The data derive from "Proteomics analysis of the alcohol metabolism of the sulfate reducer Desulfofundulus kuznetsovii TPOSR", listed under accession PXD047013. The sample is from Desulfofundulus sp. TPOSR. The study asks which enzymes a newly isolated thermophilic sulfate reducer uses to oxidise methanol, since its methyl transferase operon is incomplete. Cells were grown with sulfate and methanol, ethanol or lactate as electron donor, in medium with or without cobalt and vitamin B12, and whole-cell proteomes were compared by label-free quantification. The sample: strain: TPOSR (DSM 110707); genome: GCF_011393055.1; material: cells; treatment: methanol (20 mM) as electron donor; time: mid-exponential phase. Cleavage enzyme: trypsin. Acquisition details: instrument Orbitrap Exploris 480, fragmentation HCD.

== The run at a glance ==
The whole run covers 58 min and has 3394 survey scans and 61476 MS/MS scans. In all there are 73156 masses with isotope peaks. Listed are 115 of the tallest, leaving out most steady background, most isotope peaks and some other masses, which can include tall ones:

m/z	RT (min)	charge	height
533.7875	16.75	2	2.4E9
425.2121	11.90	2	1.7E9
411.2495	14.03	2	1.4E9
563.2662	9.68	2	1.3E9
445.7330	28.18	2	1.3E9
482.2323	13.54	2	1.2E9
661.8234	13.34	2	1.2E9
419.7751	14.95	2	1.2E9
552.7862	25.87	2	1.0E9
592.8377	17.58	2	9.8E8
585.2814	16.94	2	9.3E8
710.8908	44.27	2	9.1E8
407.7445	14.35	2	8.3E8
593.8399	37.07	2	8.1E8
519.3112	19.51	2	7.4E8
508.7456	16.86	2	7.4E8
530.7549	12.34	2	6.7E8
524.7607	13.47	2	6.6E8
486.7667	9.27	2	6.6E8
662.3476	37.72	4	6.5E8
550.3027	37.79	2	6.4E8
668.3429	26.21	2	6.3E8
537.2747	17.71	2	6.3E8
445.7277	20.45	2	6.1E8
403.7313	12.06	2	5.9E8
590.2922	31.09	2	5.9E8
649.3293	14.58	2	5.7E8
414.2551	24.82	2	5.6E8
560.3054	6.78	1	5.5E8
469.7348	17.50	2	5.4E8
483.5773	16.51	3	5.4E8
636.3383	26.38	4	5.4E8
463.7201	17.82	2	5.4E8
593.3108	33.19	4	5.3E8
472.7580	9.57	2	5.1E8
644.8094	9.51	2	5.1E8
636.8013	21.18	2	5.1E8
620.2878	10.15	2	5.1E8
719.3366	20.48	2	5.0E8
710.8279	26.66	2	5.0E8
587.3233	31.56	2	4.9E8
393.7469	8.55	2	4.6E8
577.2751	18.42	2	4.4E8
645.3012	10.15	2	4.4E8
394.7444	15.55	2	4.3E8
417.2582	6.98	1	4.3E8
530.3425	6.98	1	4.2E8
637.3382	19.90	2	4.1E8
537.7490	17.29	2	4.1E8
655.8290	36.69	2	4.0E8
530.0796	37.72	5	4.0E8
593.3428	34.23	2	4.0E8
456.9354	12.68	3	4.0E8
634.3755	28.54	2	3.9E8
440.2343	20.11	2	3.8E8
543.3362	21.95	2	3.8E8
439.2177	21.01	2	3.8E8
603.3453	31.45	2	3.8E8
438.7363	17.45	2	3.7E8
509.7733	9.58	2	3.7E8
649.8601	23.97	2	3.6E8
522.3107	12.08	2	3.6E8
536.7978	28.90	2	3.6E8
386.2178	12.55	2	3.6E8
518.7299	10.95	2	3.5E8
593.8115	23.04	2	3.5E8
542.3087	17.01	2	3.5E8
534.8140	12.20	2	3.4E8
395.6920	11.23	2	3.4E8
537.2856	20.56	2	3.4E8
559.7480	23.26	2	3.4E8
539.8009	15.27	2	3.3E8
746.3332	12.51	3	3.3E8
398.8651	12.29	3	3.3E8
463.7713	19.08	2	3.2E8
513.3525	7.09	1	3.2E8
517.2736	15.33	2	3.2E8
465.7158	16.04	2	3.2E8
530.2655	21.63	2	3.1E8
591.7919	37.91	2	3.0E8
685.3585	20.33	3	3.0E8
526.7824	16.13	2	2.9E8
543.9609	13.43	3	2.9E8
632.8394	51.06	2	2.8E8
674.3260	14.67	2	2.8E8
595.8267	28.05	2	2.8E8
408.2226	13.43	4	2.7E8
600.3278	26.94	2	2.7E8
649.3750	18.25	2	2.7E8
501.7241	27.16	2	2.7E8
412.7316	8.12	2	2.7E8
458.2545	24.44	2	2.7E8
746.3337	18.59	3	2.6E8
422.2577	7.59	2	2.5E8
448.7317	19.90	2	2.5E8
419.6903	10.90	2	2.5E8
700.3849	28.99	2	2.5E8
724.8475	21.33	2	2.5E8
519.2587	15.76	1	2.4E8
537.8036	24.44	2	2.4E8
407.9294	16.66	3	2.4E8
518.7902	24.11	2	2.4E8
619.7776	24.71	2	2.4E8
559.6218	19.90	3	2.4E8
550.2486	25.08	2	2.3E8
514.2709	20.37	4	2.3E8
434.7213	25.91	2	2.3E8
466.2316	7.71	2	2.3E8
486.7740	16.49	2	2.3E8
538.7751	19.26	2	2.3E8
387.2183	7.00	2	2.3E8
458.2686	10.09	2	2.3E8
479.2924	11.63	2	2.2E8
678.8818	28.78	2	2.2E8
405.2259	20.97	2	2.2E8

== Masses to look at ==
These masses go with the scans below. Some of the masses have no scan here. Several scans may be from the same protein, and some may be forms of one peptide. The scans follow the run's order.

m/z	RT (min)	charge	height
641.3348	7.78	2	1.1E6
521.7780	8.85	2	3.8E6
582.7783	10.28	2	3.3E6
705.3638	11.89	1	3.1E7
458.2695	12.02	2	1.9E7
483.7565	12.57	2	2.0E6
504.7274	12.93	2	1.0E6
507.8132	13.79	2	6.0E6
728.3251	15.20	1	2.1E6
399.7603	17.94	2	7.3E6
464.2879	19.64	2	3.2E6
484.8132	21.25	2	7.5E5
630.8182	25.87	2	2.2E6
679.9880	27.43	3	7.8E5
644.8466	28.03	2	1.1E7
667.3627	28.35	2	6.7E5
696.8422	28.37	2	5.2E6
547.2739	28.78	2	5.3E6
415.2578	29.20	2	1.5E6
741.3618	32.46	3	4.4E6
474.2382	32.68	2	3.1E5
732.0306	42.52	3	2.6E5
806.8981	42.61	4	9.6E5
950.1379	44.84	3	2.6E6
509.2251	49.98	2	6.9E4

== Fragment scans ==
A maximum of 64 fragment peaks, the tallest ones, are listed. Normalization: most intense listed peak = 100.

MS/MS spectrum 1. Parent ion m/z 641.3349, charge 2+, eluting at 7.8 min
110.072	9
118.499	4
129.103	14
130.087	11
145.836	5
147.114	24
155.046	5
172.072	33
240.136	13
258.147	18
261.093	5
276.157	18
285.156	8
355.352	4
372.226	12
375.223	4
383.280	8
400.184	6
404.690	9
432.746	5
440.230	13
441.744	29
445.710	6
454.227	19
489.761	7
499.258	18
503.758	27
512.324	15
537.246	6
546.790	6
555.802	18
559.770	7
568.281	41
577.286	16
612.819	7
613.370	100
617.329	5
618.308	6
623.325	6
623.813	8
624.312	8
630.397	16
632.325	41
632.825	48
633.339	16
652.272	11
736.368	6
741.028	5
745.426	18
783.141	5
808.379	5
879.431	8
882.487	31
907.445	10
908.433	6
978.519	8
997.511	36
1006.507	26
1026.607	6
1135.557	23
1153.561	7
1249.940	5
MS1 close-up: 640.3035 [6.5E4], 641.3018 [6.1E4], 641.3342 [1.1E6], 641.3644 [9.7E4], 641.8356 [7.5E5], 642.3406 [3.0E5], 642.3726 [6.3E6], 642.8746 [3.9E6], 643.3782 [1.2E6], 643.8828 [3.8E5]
Putative IDs:
- GNIDHDRVVEK (99%)
From: Predicted Zn-dependent peptidase (SAMN02745219_00318, A0A1M6B6A6, Desulfofundulus thermosubterraneus)
Labelled peaks: imm(H) (110.07), y(1)-H2O (129.10), y(1)-NH3 (130.09), y(1) (147.11), b(2)-NH3 (155.05), b(2) (172.07), y(2)-H2O (258.15), y(2) (276.16), b(3) (285.16), y(3) (375.22), b(4) (400.18), b(7)++ (404.69), y(7)-H2O++ (432.75), y(7)++ (441.74), b(8)-NH3++ (445.71), b(8)++ (454.23), y(8)++ (499.26), b(9)++ (503.76), b(5) (537.25), y(9)-H2O++ (546.79), y(9)++ (555.80), b(10)-NH3++ (559.77), b(10)++ (568.28), y(10)++ (612.82), y(5)-NH3 (613.37), y(5) (630.40), prec-H2O++ (632.33), prec-NH3++ (632.83), b(6) (652.27), y(6) (745.43), b(7) (808.38), y(7) (882.49), b(8) (907.45), a(9) (978.52), y(8) (997.51), b(9) (1006.51), b(10) (1135.56)

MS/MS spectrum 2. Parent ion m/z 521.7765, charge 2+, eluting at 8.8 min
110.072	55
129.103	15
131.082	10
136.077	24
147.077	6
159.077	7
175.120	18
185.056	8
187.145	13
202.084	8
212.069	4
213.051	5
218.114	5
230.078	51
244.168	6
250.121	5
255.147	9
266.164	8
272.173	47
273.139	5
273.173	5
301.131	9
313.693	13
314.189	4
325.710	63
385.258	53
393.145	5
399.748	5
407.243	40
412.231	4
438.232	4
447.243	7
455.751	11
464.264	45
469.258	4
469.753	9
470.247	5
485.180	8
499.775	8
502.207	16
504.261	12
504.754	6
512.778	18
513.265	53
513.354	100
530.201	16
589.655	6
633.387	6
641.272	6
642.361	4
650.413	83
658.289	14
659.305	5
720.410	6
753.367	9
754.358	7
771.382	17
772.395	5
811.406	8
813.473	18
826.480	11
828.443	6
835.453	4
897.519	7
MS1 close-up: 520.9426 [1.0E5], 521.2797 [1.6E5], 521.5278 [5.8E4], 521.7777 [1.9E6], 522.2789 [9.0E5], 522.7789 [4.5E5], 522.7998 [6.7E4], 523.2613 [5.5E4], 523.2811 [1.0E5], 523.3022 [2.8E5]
Putative IDs:
- DNYHKLPR (99%)
From: Tungsten cofactor oxidoreducase radical SAM maturase (SAMN02745219_02400, A0A1M6IQS3, Desulfofundulus thermosubterraneus)
Labelled peaks: imm(H) (110.07), imm(Y) (136.08), y(1) (175.12), a(2) (202.08), b(2)-H2O (212.07), b(2)-NH3 (213.05), b(2) (230.08), y(2)-NH3 (255.15), int HK (266.16), y(2) (272.17), int YH (301.13), y(5)++ (325.71), y(3) (385.26), b(3) (393.15), y(6)++ (407.24), y(7)-NH3++ (455.75), y(7)++ (464.26), a(4) (502.21), prec-H2O++ (512.78), prec-NH3++ (513.27), y(4) (513.35), b(4) (530.20), y(5)-NH3 (633.39), b(5)-NH3 (641.27), y(5) (650.41), b(6)-H2O (753.37), b(6)-NH3 (754.36), b(6) (771.38), y(6) (813.47)

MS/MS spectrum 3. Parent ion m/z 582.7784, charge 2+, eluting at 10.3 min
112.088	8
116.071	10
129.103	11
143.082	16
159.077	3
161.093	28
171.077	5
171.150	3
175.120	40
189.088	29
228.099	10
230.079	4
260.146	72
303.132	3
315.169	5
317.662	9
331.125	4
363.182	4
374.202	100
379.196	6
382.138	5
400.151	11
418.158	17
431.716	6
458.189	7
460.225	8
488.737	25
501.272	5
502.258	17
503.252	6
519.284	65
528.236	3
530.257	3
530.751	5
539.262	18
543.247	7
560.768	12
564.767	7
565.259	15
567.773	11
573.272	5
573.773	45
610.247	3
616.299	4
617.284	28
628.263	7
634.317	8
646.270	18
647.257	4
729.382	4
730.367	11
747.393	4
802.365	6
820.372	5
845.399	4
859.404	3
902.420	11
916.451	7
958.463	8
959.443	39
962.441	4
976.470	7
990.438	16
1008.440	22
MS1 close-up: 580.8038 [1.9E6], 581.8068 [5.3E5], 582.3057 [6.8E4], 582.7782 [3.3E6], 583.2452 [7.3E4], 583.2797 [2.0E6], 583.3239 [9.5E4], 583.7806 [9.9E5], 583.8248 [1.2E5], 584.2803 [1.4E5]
Putative IDs:
- STGGDIDGMRR (99%)
From: Phosphomethylpyrimidine synthase (SAMN02745219_03345, A0A1M6M783, Desulfofundulus thermosubterraneus)
Labelled peaks: imm(R-NH3) (112.09), int TG (159.08), a(2) (161.09), b(2)-H2O (171.08), y(1) (175.12), b(2) (189.09), b(3)-H2O (228.10), int GGD (230.08), b(4) (303.13), y(5)++ (317.66), int TGGD (331.13), y(6)++ (374.20), b(5)-H2O (400.15), b(5) (418.16), y(7)++ (431.72), y(8)++ (460.23), y(9)++ (488.74), y(4)-H2O (501.27), y(4)-NH3 (502.26), y(4) (519.28), y(10)-H2O++ (530.26), y(10)-NH3++ (530.75), y(10)++ (539.26), prec-H2O++ (573.77), y(5)-H2O (616.30), y(5)-NH3 (617.28), b(7)-H2O (628.26), y(5) (634.32), b(7) (646.27), y(6)-H2O (729.38), y(6)-NH3 (730.37), y(6) (747.39), y(7)-NH3 (845.40), y(8)-NH3 (902.42), y(9)-H2O (958.46), y(9)-NH3 (959.44), a(10) (962.44), y(9) (976.47), b(10) (990.44)

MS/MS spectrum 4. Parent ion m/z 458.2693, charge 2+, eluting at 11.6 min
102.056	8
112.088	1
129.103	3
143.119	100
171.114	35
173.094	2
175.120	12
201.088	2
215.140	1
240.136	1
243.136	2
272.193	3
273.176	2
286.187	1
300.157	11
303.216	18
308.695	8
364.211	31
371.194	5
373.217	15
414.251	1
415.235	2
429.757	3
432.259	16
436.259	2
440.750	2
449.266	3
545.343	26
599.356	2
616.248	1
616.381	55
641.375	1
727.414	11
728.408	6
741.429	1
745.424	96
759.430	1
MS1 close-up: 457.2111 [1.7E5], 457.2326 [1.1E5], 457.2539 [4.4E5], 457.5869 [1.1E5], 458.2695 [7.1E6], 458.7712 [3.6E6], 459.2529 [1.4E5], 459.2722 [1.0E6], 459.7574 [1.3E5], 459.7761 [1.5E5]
Putative IDs:
- GIEAIEKR (99%)
From: Phosphomethylpyrimidine synthase (SAMN02745219_03345, A0A1M6M783, Desulfofundulus thermosubterraneus)
Labelled peaks: imm(E) (102.06), imm(R-NH3) (112.09), a(2) (143.12), b(2) (171.11), int EA-CO (173.09), y(1) (175.12), int EA (201.09), int IE-CO (215.14), int IE (243.14), y(4)++ (273.18), y(2)-NH3 (286.19), b(3) (300.16), y(2) (303.22), y(5)++ (308.70), y(6)-H2O++ (364.21), b(4) (371.19), y(6)++ (373.22), y(3)-H2O (414.25), y(3)-NH3 (415.24), y(7)++ (429.76), y(3) (432.26), prec-H2O++ (449.27), y(4) (545.34), y(5)-NH3 (599.36), y(5) (616.38), y(6)-H2O (727.41), y(6) (745.42)

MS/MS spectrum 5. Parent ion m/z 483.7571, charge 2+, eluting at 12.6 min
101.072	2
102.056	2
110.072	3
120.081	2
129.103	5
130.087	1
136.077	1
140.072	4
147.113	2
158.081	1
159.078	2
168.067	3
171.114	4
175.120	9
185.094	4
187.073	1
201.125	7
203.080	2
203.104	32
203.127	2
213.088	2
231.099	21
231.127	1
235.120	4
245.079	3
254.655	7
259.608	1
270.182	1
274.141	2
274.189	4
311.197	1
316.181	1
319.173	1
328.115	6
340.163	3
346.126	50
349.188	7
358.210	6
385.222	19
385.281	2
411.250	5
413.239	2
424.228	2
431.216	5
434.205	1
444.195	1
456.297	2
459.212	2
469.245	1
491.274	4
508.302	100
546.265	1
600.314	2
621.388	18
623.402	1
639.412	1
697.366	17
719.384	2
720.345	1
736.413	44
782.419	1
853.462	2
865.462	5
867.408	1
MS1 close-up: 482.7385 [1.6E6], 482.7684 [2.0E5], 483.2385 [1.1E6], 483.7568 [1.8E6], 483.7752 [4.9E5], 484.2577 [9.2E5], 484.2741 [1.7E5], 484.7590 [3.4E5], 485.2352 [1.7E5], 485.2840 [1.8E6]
Putative IDs:
- TEDIPHVR (99%)
From: Predicted Zn-dependent peptidase (SAMN02745219_00318, A0A1M6B6A6, Desulfofundulus thermosubterraneus)
Labelled peaks: imm(E) (102.06), imm(H) (110.07), y(1) (175.12), a(2) (203.10), b(2)-H2O (213.09), b(2) (231.10), int PH (235.12), int ED (245.08), y(4)++ (254.66), y(2) (274.19), y(5)++ (311.20), b(3)-H2O (328.12), b(3) (346.13), y(3) (411.25), y(7)-H2O++ (424.23), a(4) (431.22), b(4) (459.21), y(4)-NH3 (491.27), y(4) (508.30), y(5) (621.39), y(6)-NH3 (719.38), y(6) (736.41), y(7) (865.46)

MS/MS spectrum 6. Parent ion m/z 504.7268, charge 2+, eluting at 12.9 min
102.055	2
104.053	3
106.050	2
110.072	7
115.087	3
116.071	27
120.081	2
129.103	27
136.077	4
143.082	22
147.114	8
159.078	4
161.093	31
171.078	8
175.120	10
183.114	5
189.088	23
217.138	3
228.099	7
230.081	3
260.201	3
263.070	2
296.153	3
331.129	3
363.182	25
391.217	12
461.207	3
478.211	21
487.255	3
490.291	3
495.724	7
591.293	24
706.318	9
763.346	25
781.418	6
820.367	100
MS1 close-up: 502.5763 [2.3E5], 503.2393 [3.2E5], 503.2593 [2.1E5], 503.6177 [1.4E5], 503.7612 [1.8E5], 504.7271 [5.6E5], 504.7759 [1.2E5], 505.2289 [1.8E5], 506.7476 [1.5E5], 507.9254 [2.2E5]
Relative to scan 3, this peptide measures about 156.10 Da lighter. Recurring here: that scan's b(2) and y(1). Moved by the same mass, divided by the ion's charge: that scan's y(4) to 363.18 (y(3) here), y(5) to 478.21 (y(4) here), y(6) to 591.29 (y(5) here), y(6)++ to 296.15 (y(5)++ here), y(9) to 820.37 (y(8) here).
Putative IDs:
- STGGDIDGMR (99%)
From: Phosphomethylpyrimidine synthase (SAMN02745219_03345, A0A1M6M783, Desulfofundulus thermosubterraneus)
Labelled peaks: imm(M) (104.05), int TG (159.08), a(2) (161.09), b(2)-H2O (171.08), y(1) (175.12), b(2) (189.09), b(3)-H2O (228.10), int GGD (230.08), y(5)++ (296.15), int TGGD (331.13), y(3) (363.18), y(9)++ (461.21), y(4) (478.21), prec-H2O++ (495.72), y(5) (591.29), y(6) (706.32), y(7) (763.35), y(8) (820.37)

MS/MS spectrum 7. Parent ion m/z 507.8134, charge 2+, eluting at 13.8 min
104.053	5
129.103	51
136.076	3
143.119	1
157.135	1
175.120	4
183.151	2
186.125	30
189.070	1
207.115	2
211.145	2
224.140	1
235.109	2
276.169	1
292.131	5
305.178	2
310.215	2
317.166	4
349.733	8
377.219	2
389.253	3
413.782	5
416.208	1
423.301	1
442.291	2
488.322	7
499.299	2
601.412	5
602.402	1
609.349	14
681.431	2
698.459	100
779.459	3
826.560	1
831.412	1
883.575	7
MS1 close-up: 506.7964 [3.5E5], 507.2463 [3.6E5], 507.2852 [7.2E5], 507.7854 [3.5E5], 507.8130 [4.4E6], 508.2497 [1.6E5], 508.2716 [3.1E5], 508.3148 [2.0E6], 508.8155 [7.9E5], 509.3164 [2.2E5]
Putative IDs:
- MGKPIVITR (99%)
From: Tungsten cofactor oxidoreducase radical SAM maturase (SAMN02745219_02400, A0A1M6IQS3, Desulfofundulus thermosubterraneus)
Labelled peaks: imm(M) (104.05), y(1) (175.12), int PI-CO (183.15), int GK (186.13), b(2) (189.07), int PI (211.15), y(2) (276.17), b(6)-NH3++ (305.18), int PIV (310.22), b(3) (317.17), y(6)++ (349.73), y(3) (389.25), y(7)++ (413.78), int PIVI (423.30), y(8)++ (442.29), y(4) (488.32), prec-NH3++ (499.30), y(5) (601.41), b(6)-NH3 (609.35), y(6)-NH3 (681.43), y(6) (698.46), y(7) (826.56), y(8) (883.58)

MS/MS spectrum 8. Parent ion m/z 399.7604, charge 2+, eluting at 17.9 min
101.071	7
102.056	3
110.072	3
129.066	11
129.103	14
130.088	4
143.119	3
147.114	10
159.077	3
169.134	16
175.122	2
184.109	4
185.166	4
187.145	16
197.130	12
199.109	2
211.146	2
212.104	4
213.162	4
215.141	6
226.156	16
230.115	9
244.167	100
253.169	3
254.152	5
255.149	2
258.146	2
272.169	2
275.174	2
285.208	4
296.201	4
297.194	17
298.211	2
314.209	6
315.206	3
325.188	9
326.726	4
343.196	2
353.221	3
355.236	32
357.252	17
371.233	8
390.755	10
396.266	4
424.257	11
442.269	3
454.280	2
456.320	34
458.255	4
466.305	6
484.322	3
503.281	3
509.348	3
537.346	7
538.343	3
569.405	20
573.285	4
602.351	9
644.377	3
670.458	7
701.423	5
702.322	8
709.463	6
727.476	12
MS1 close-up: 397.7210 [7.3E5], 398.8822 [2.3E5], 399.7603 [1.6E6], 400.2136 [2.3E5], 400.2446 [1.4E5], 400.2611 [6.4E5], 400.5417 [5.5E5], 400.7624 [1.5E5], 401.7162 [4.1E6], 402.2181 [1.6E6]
Putative IDs:
- AGTIVIPK (99%)
From: Phosphomethylpyrimidine synthase (SAMN02745219_03345, A0A1M6M783, Desulfofundulus thermosubterraneus)
Labelled peaks: a(2) (101.07), b(2) (129.07), y(1)-H2O (129.10), y(1)-NH3 (130.09), y(1) (147.11), int GT (159.08), int IV-CO (185.17), int TI-CO (187.15), int TI-H2O (197.13), int IP (211.15), b(3)-H2O (212.10), int IV (213.16), int TI (215.14), y(2)-H2O (226.16), b(3) (230.12), y(2) (244.17), y(5)++ (285.21), int TIV-H2O (296.20), int TIV (314.21), a(4) (315.21), b(4)-H2O (325.19), y(6)-H2O++ (326.73), b(4) (343.20), y(7)-H2O++ (355.24), y(3) (357.25), int GTIV (371.23), prec-H2O++ (390.76), b(5)-H2O (424.26), b(5) (442.27), y(4) (456.32), b(6)-H2O (537.35), y(5) (569.41), y(6) (670.46), y(7)-H2O (709.46), y(7) (727.48)

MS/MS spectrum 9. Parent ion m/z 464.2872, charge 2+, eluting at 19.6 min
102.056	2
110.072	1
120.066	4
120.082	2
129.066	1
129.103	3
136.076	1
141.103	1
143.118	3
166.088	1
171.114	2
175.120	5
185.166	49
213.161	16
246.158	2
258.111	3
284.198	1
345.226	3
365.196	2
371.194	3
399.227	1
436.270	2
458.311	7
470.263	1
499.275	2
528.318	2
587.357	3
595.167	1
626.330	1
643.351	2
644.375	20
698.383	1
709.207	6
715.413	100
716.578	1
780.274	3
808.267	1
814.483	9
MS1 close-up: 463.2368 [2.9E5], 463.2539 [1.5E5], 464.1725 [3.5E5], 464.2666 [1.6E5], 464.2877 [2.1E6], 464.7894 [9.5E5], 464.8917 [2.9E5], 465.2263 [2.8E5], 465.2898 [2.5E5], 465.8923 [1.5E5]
Putative IDs:
- LVAGELVAR (99%)
From: Phosphomethylpyrimidine synthase (SAMN02745219_03345, A0A1M6M783, Desulfofundulus thermosubterraneus)
Labelled peaks: imm(E) (102.06), int AG (129.07), int VA-CO (143.12), int VA (171.11), y(1) (175.12), a(2) (185.17), b(2) (213.16), y(2) (246.16), int AGE (258.11), b(3) (284.20), y(3) (345.23), int AGEL (371.19), y(8)-NH3++ (399.23), y(4) (458.31), b(5) (470.26), y(5) (587.36), y(6) (644.38), y(7)-NH3 (698.38), y(7) (715.41), y(8) (814.48)

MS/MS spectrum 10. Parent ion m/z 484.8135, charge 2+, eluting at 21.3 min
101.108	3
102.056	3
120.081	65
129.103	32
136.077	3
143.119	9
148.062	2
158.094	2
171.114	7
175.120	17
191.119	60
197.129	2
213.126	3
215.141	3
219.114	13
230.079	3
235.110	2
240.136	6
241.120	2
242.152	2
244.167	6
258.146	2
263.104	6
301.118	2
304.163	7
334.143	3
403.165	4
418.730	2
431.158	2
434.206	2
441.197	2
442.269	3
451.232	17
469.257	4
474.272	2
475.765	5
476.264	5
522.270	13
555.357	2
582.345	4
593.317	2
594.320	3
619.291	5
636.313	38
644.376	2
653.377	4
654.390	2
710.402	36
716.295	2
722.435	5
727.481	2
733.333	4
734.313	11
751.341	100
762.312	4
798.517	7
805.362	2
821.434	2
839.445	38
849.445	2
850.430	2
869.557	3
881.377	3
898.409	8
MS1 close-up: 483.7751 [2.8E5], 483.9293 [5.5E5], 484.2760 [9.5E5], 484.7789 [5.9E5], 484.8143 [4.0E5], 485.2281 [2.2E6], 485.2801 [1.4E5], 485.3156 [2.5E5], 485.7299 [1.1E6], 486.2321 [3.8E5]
Putative IDs:
- VAAGTIVIPK (25%)
From: Phosphomethylpyrimidine synthase (SAMN02745219_03345, A0A1M6M783, Desulfofundulus thermosubterraneus), if the peptide is right
Labelled peaks: imm(K) (101.11), y(1)-H2O (129.10), a(2) (143.12), b(2) (171.11), b(3) (242.15), y(2) (244.17), y(7) (727.48), y(8) (798.52), y(9) (869.56)

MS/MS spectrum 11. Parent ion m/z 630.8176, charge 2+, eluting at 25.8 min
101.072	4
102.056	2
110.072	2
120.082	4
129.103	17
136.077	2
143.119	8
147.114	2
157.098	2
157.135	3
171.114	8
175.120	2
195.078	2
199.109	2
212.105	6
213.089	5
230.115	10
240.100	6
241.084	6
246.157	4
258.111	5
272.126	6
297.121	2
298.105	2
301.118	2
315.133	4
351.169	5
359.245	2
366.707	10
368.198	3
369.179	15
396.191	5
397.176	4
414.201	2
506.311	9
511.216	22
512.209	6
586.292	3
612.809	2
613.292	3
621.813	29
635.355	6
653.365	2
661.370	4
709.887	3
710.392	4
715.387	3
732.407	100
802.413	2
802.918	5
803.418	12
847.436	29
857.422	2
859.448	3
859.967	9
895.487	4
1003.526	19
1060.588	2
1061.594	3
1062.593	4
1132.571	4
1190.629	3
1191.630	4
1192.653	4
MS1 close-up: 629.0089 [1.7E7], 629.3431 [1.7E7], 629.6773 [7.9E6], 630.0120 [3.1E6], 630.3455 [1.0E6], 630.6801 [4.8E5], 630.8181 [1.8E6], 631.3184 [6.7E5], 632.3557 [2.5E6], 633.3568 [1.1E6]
Putative IDs:
- QEGVDPEFIRA (99%)
From: Phosphomethylpyrimidine synthase (SAMN02745219_03345, A0A1M6M783, Desulfofundulus thermosubterraneus)
Labelled peaks: a(1) (101.07), imm(E) (102.06), imm(F) (120.08), int GV-CO (129.10), int GV (157.10), int DP (213.09), a(2) (230.12), b(2)-H2O (240.10), b(2)-NH3 (241.08), y(2) (246.16), b(2) (258.11), int GVD (272.13), b(3)-H2O (297.12), b(3)-NH3 (298.11), b(3) (315.13), y(3) (359.25), y(6)++ (366.71), int GVDP (369.18), b(4)-H2O (396.19), b(4)-NH3 (397.18), b(4) (414.20), y(4) (506.31), b(5)-H2O (511.22), b(10)++ (586.29), prec-H2O++ (621.81), y(5) (635.36), y(6)-NH3 (715.39), y(6) (732.41), y(7) (847.44), y(9) (1003.53), y(10) (1132.57)

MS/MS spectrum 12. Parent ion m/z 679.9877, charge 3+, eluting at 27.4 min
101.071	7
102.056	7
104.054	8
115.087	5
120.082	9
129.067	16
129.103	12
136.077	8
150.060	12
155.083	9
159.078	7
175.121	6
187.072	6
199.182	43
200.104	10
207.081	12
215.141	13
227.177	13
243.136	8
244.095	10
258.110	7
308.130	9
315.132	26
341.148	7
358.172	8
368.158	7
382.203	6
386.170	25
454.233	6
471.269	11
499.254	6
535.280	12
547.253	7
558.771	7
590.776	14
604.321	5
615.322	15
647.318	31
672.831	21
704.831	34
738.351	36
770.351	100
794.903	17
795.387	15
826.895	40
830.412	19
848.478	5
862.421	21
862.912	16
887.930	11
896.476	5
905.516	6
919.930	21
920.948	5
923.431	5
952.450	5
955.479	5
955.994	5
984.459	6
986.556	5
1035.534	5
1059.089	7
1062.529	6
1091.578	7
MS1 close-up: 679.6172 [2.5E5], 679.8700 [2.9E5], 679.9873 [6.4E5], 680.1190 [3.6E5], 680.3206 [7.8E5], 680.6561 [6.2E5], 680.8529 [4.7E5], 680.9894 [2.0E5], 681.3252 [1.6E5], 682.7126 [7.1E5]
Putative IDs:
- AGADAIMDLSTGGDIDGM[Oxidation]RR (99%)
From: Phosphomethylpyrimidine synthase (SAMN02745219_03345, A0A1M6M783, Desulfofundulus thermosubterraneus)
Labelled peaks: a(2) (101.07), imm(M) (104.05), b(2) (129.07), int TG (159.08), y(1) (175.12), int AD (187.07), b(3) (200.10), int GAD (244.10), int ADA (258.11), b(4) (315.13), a(5) (358.17), b(5)-H2O (368.16), y(6)++ (382.20), b(5) (386.17), b(6) (499.25), y(4) (535.28), y(11)++ (590.78), y(12)-CH4SO++ (615.32), y(12)++ (647.32), y(13)-CH4SO++ (672.83), y(13)++ (704.83), y(14)-CH4SO++ (738.35), y(14)++ (770.35), y(15)++ (826.90), y(16)-CH4SO++ (830.41), y(16)++ (862.42), y(17)-CH4SO++ (887.93), y(17)++ (919.93)

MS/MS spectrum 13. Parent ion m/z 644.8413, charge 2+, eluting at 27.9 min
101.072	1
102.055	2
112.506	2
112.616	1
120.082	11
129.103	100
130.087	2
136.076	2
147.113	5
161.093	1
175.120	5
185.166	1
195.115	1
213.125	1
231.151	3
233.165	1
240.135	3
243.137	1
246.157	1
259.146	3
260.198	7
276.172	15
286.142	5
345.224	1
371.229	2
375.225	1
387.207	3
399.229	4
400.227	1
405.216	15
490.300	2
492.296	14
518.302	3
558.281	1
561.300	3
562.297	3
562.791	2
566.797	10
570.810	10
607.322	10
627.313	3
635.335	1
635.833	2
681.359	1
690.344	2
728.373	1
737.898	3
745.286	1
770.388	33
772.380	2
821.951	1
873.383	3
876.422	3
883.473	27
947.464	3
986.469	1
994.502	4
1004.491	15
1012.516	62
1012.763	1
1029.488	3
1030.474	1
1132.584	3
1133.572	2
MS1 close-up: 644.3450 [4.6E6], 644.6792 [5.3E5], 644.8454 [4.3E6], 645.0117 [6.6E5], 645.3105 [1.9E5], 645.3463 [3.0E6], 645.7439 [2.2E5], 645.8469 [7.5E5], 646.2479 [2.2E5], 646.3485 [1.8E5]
Putative IDs:
- GVKGAWEWDLK (99%)
From: Phosphomethylpyrimidine synthase (SAMN02745219_03345, A0A1M6M783, Desulfofundulus thermosubterraneus)
Labelled peaks: imm(E) (102.06), a(2) (129.10), y(1)-NH3 (130.09), y(1) (147.11), y(2) (260.20), y(3) (375.23), y(9)-NH3++ (558.28), y(4) (561.30), y(9)++ (566.80), y(10)-H2O++ (607.32), prec-H2O++ (635.83), y(5) (690.34), b(7) (728.37), y(6) (876.42), y(7) (947.46), y(8)-H2O (986.47), y(8) (1004.49), b(9) (1029.49), y(9) (1132.58)

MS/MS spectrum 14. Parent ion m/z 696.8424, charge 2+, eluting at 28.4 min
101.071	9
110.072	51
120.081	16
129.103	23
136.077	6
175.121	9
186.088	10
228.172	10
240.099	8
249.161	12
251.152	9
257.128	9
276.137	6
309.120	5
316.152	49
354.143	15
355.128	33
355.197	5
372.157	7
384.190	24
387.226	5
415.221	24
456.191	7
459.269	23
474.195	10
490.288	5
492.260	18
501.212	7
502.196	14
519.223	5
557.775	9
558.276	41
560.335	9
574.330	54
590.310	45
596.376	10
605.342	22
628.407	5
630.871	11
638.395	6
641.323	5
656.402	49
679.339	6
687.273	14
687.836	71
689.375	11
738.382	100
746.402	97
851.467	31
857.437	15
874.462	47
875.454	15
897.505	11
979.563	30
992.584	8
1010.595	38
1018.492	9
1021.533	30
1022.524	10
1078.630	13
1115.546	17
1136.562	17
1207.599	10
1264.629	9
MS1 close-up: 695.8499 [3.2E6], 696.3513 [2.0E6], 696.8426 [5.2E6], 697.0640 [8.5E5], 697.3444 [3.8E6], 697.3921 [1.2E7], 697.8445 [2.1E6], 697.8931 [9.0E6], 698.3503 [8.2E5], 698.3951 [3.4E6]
Putative IDs:
- QGADFQGVMGNIR (99%)
From: Tungsten cofactor oxidoreducase radical SAM maturase (SAMN02745219_02400, A0A1M6IQS3, Desulfofundulus thermosubterraneus)
Labelled peaks: a(1) (101.07), imm(F) (120.08), y(1) (175.12), b(2) (186.09), b(3)-NH3 (240.10), b(3) (257.13), int FQ (276.14), b(4)-H2O (354.14), b(4)-NH3 (355.13), b(4) (372.16), y(4) (459.27), b(5)-H2O (501.21), b(5)-NH3 (502.20), b(5) (519.22), y(5) (590.31), b(7)-NH3 (687.27), prec-H2O++ (687.84), y(6) (689.38), y(7) (746.40), y(8)-NH3 (857.44), y(8) (874.46), y(9) (1021.53), y(10) (1136.56), y(11) (1207.60), y(12) (1264.63)

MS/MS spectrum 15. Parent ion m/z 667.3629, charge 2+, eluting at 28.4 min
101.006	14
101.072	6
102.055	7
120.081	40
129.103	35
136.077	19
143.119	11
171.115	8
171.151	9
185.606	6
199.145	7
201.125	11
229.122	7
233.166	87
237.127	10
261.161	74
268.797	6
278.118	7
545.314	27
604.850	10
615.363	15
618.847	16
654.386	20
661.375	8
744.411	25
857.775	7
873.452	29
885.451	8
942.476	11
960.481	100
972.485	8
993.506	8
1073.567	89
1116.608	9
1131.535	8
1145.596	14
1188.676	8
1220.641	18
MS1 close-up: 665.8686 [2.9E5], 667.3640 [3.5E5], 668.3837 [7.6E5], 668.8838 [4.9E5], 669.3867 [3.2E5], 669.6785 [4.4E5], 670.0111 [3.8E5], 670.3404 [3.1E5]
Putative IDs:
- IFLSEENRVGIG (99%)
From: PrkA AAA domain-containing protein (SAMN02745219_01292, A0A1M6EV85, Desulfofundulus thermosubterraneus)
Labelled peaks: imm(E) (102.06), imm(F) (120.08), y(2)-H2O (171.12), int LS (201.13), a(2) (233.17), b(2) (261.16), y(6) (615.36), y(7) (744.41), y(8) (873.45), y(9)-H2O (942.48), y(9) (960.48), b(8)-NH3 (972.49), y(10) (1073.57), b(10) (1145.60), y(11) (1220.64)

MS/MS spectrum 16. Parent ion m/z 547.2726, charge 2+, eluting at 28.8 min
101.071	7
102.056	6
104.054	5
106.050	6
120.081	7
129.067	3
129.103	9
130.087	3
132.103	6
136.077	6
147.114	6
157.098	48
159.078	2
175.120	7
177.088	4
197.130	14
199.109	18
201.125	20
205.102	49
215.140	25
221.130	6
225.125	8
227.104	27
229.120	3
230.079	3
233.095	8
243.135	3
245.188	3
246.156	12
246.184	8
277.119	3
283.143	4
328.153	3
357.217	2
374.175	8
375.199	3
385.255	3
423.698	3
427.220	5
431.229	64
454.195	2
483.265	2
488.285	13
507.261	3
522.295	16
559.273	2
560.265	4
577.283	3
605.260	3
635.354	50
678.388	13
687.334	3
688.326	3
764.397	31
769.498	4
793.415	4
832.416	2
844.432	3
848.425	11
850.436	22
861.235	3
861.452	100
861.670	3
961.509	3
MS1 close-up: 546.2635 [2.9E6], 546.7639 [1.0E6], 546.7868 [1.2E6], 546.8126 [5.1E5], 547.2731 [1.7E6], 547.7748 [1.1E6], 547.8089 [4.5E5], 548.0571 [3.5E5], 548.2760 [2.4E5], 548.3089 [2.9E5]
Putative IDs:
- TMPEFLEAR (99%)
From: Solute:Na+ symporter, SSS family (SAMN02745219_02828, A0A1M6KAJ2, Desulfofundulus thermosubterraneus)
Labelled peaks: imm(E) (102.06), imm(M) (104.05), imm(F) (120.08), y(1) (175.12), int PE-CO (199.11), a(2) (205.10), int LE-CO (215.14), int LE-H2O (225.13), int PE (227.10), b(2) (233.10), int LE (243.14), y(2) (246.16), int EF (277.12), int PEF (374.18), y(3) (375.20), y(7)++ (431.23), y(4) (488.29), y(5) (635.35), int PEFLEA (687.33), y(6) (764.40), y(7) (861.45)

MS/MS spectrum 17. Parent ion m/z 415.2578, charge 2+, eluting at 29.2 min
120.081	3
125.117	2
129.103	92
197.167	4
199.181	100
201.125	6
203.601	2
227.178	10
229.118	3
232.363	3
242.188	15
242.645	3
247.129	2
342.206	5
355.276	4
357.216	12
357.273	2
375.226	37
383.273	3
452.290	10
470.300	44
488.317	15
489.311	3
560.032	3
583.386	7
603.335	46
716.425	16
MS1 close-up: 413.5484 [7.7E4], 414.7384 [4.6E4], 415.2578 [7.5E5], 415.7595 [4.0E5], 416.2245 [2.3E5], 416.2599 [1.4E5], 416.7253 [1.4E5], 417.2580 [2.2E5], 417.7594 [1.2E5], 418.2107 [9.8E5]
Putative IDs:
- LIDIKLD (99%)
From: Tungsten cofactor oxidoreducase radical SAM maturase (SAMN02745219_02400, A0A1M6IQS3, Desulfofundulus thermosubterraneus)
Labelled peaks: a(2) (199.18), b(2) (227.18), y(2)-H2O (229.12), int IK (242.19), y(2) (247.13), b(3) (342.21), int IKL (355.28), y(3)-H2O (357.22), y(3) (375.23), y(4)-H2O (470.30), y(4) (488.32), b(5) (583.39), y(5) (603.34), y(6) (716.43)

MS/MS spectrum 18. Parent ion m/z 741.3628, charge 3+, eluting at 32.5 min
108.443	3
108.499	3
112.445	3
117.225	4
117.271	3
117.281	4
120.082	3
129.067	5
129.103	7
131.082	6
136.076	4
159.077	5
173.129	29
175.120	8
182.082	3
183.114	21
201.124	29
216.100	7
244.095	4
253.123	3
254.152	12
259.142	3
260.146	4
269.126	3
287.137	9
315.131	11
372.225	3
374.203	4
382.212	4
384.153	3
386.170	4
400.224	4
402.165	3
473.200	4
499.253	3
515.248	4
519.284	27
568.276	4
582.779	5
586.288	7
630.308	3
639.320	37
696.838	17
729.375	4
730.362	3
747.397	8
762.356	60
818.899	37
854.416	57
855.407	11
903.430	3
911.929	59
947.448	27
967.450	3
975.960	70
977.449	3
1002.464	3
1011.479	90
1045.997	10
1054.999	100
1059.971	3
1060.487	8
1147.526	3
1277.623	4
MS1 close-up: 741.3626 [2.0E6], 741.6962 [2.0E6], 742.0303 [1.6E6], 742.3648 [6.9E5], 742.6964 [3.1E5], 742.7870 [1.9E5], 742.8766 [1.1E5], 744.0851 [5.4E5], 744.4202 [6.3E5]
Relative to scan 3, the neutral mass is about 1057.52 Da heavier. Shared peaks include scan 3's y(1), y(4), y(6) and y(6)++.
Putative IDs:
- ISAGADAIMDLSTGGDIDGMRR (99%)
From: Phosphomethylpyrimidine synthase (SAMN02745219_03345, A0A1M6M783, Desulfofundulus thermosubterraneus)
Labelled peaks: int AG (129.07), int SA-CO (131.08), int SA (159.08), a(2) (173.13), y(1) (175.12), b(2)-H2O (183.11), b(2) (201.12), int SAG (216.10), int GAD (244.10), b(3)-H2O (254.15), y(4)++ (260.15), int SAGA (287.14), int AGAD (315.13), a(5) (372.23), y(6)++ (374.20), b(5)-H2O (382.21), b(5) (400.22), b(6) (515.25), y(4) (519.28), b(7)-H2O (568.28), y(11)++ (582.78), b(7) (586.29), y(12)++ (639.32), y(13)++ (696.84), y(6) (747.40), y(14)++ (762.36), y(15)++ (818.90), y(16)++ (854.42), y(17)++ (911.93), y(18)++ (947.45), y(19)-NH3++ (967.45), y(19)++ (975.96), y(20)-H2O++ (1002.46), y(20)++ (1011.48), y(21)-H2O++ (1046.00), y(21)++ (1055.00), y(10)-NH3 (1060.49), y(11)-NH3 (1147.53), y(12) (1277.62)

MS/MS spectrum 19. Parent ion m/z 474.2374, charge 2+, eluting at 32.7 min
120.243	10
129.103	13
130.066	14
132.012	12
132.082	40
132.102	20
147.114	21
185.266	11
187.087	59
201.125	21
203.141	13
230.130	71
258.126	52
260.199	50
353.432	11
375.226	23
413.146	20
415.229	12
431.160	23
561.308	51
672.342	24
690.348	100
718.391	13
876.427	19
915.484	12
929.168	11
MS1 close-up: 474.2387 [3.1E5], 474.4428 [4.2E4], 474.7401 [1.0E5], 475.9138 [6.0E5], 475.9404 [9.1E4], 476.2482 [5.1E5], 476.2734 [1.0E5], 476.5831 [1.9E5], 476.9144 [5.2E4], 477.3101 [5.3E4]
Compared with scan 13, the neutral mass is about 341.21 Da lighter. The peaks in common include scan 13's y(1), y(2), y(3), y(4), y(5) and y(6).
Putative IDs:
- AWEWDLK (99%)
From: Phosphomethylpyrimidine synthase (SAMN02745219_03345, A0A1M6M783, Desulfofundulus thermosubterraneus)
Labelled peaks: y(1)-H2O (129.10), y(1) (147.11), a(2) (230.13), b(2) (258.13), y(2) (260.20), y(3) (375.23), int EWD-H2O (413.15), int EWD (431.16), y(4) (561.31), y(5)-H2O (672.34), y(5) (690.35), y(6) (876.43)

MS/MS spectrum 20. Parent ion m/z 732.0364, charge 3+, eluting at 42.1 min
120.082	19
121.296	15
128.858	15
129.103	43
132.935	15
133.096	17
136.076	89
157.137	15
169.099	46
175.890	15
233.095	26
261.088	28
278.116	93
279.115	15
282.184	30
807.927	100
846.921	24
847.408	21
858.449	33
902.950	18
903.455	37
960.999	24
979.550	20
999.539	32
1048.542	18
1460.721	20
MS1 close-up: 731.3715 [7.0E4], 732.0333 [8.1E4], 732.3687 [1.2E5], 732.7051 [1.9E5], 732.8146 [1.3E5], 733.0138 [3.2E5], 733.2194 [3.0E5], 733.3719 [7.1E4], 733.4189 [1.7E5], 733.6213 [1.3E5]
Putative IDs: no confident match

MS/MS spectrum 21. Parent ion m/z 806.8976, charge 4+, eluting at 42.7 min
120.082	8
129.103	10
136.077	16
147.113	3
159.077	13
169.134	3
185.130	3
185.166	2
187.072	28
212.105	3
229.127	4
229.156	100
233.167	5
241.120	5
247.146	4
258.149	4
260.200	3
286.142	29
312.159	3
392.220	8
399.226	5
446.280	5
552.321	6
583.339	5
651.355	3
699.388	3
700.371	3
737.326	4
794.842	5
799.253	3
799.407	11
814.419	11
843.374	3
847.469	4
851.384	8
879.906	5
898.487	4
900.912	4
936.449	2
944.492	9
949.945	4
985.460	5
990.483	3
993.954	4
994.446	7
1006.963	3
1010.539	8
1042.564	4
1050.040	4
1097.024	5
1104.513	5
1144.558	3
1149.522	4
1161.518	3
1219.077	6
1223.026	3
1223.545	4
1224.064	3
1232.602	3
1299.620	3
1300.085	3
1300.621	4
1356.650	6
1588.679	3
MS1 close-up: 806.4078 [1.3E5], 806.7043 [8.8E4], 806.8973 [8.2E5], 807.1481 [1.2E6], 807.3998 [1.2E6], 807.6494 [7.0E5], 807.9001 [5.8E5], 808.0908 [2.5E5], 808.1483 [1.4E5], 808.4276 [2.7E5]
Putative IDs: not identified

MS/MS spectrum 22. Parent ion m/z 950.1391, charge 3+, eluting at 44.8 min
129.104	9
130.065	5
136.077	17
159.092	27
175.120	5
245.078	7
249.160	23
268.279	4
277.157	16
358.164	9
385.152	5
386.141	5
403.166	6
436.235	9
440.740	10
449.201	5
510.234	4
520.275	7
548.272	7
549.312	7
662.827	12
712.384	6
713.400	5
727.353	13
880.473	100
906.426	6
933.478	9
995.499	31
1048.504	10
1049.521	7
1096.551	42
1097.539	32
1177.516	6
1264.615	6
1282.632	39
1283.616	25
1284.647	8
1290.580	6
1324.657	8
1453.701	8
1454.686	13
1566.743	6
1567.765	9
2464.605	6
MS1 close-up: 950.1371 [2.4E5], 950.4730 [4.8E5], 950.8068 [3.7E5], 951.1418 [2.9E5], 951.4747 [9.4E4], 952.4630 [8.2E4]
Putative IDs:
- YLGDVKEQYLDEIWTDPAYINFR (99%)
From: Tungsten cofactor oxidoreducase radical SAM maturase (SAMN02745219_02400, A0A1M6IQS3, Desulfofundulus thermosubterraneus)
Labelled peaks: imm(Y) (136.08), imm(W) (159.09), y(1) (175.12), int DE (245.08), a(2) (249.16), b(2) (277.16), int LDE (358.16), int WTD-H2O (385.15), int WTD (403.17), y(3) (436.24), y(7)++ (440.74), b(4) (449.20), b(5) (548.27), y(4) (549.31), b(11)++ (662.83), y(5) (712.38), b(12)++ (727.35), y(7) (880.47), b(8) (933.48), y(8) (995.50), b(9) (1096.55), y(10)-H2O (1264.62), y(10) (1282.63), b(11) (1324.66), b(12) (1453.70)

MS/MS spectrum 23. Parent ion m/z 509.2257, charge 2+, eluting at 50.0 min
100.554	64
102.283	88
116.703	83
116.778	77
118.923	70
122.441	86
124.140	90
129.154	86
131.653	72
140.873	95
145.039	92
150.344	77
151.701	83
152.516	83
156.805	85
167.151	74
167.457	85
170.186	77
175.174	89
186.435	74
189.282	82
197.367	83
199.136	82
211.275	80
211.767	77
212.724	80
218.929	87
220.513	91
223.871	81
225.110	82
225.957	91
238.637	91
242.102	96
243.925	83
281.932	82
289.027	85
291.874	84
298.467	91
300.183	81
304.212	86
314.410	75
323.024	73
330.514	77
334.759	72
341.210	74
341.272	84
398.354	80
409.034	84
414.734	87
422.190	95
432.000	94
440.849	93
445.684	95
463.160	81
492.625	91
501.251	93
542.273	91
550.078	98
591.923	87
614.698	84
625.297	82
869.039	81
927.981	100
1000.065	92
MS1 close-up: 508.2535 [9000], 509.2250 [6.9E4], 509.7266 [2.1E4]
Putative IDs: none found

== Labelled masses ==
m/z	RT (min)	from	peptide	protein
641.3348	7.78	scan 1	GNIDHDRVVEK	Predicted Zn-dependent peptidase (A0A1M6B6A6)
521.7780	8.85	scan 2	DNYHKLPR	Tungsten cofactor oxidoreducase radical SAM maturase (A0A1M6IQS3)
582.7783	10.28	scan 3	STGGDIDGMRR	Phosphomethylpyrimidine synthase (A0A1M6M783)
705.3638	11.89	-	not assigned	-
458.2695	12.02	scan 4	GIEAIEKR	Phosphomethylpyrimidine synthase (A0A1M6M783)
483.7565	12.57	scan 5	TEDIPHVR	Predicted Zn-dependent peptidase (A0A1M6B6A6)
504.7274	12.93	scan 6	STGGDIDGMR	Phosphomethylpyrimidine synthase (A0A1M6M783)
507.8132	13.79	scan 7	MGKPIVITR	Tungsten cofactor oxidoreducase radical SAM maturase (A0A1M6IQS3)
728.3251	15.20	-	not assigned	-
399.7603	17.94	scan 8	AGTIVIPK	Phosphomethylpyrimidine synthase (A0A1M6M783)
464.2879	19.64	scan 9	LVAGELVAR	Phosphomethylpyrimidine synthase (A0A1M6M783)
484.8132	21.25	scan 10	VAAGTIVIPK (only a guess)	Phosphomethylpyrimidine synthase (A0A1M6M783), if the peptide is right
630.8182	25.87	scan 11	QEGVDPEFIRA	Phosphomethylpyrimidine synthase (A0A1M6M783)
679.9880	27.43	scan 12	AGADAIMDLSTGGDIDGM[Oxidation]RR	Phosphomethylpyrimidine synthase (A0A1M6M783)
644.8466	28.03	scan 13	GVKGAWEWDLK	Phosphomethylpyrimidine synthase (A0A1M6M783)
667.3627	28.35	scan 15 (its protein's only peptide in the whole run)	IFLSEENRVGIG	PrkA AAA domain-containing protein (A0A1M6EV85) (rests on one peptide)
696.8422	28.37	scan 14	QGADFQGVMGNIR	Tungsten cofactor oxidoreducase radical SAM maturase (A0A1M6IQS3)
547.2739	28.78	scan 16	TMPEFLEAR	Solute:Na+ symporter, SSS family (A0A1M6KAJ2)
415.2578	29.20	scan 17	LIDIKLD	Tungsten cofactor oxidoreducase radical SAM maturase (A0A1M6IQS3)
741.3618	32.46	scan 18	ISAGADAIMDLSTGGDIDGMRR	Phosphomethylpyrimidine synthase (A0A1M6M783)
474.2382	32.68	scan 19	AWEWDLK	Phosphomethylpyrimidine synthase (A0A1M6M783)
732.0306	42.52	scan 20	not assigned	-
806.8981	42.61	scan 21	not assigned	-
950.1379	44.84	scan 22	YLGDVKEQYLDEIWTDPAYINFR	Tungsten cofactor oxidoreducase radical SAM maturase (A0A1M6IQS3)
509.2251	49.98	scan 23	not assigned	-

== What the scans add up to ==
- Scans 1 and 5: 2 peptides of Predicted Zn-dependent peptidase (SAMN02745219_00318, A0A1M6B6A6, Desulfofundulus thermosubterraneus). These scans cover residues 15-22 and 190-200 of its 421 residues.
- Scans 2, 7, 14, 17 and 22: 5 peptides of Tungsten cofactor oxidoreducase radical SAM maturase (SAMN02745219_02400, A0A1M6IQS3, Desulfofundulus thermosubterraneus). These scans cover residues 14-22, 158-164, 183-195, 220-227 and 332-354 of its 404 residues.
- Scans 3, 4, 6, 8, 9, 11, 12, 13, 18 and 19: 10 peptides of Phosphomethylpyrimidine synthase (SAMN02745219_03345, A0A1M6M783, Desulfofundulus thermosubterraneus). These scans cover residues 22-32, 36-43, 87-108, 127-134, 246-254 and 361-371 of its 424 residues. Scan 10 may belong here too.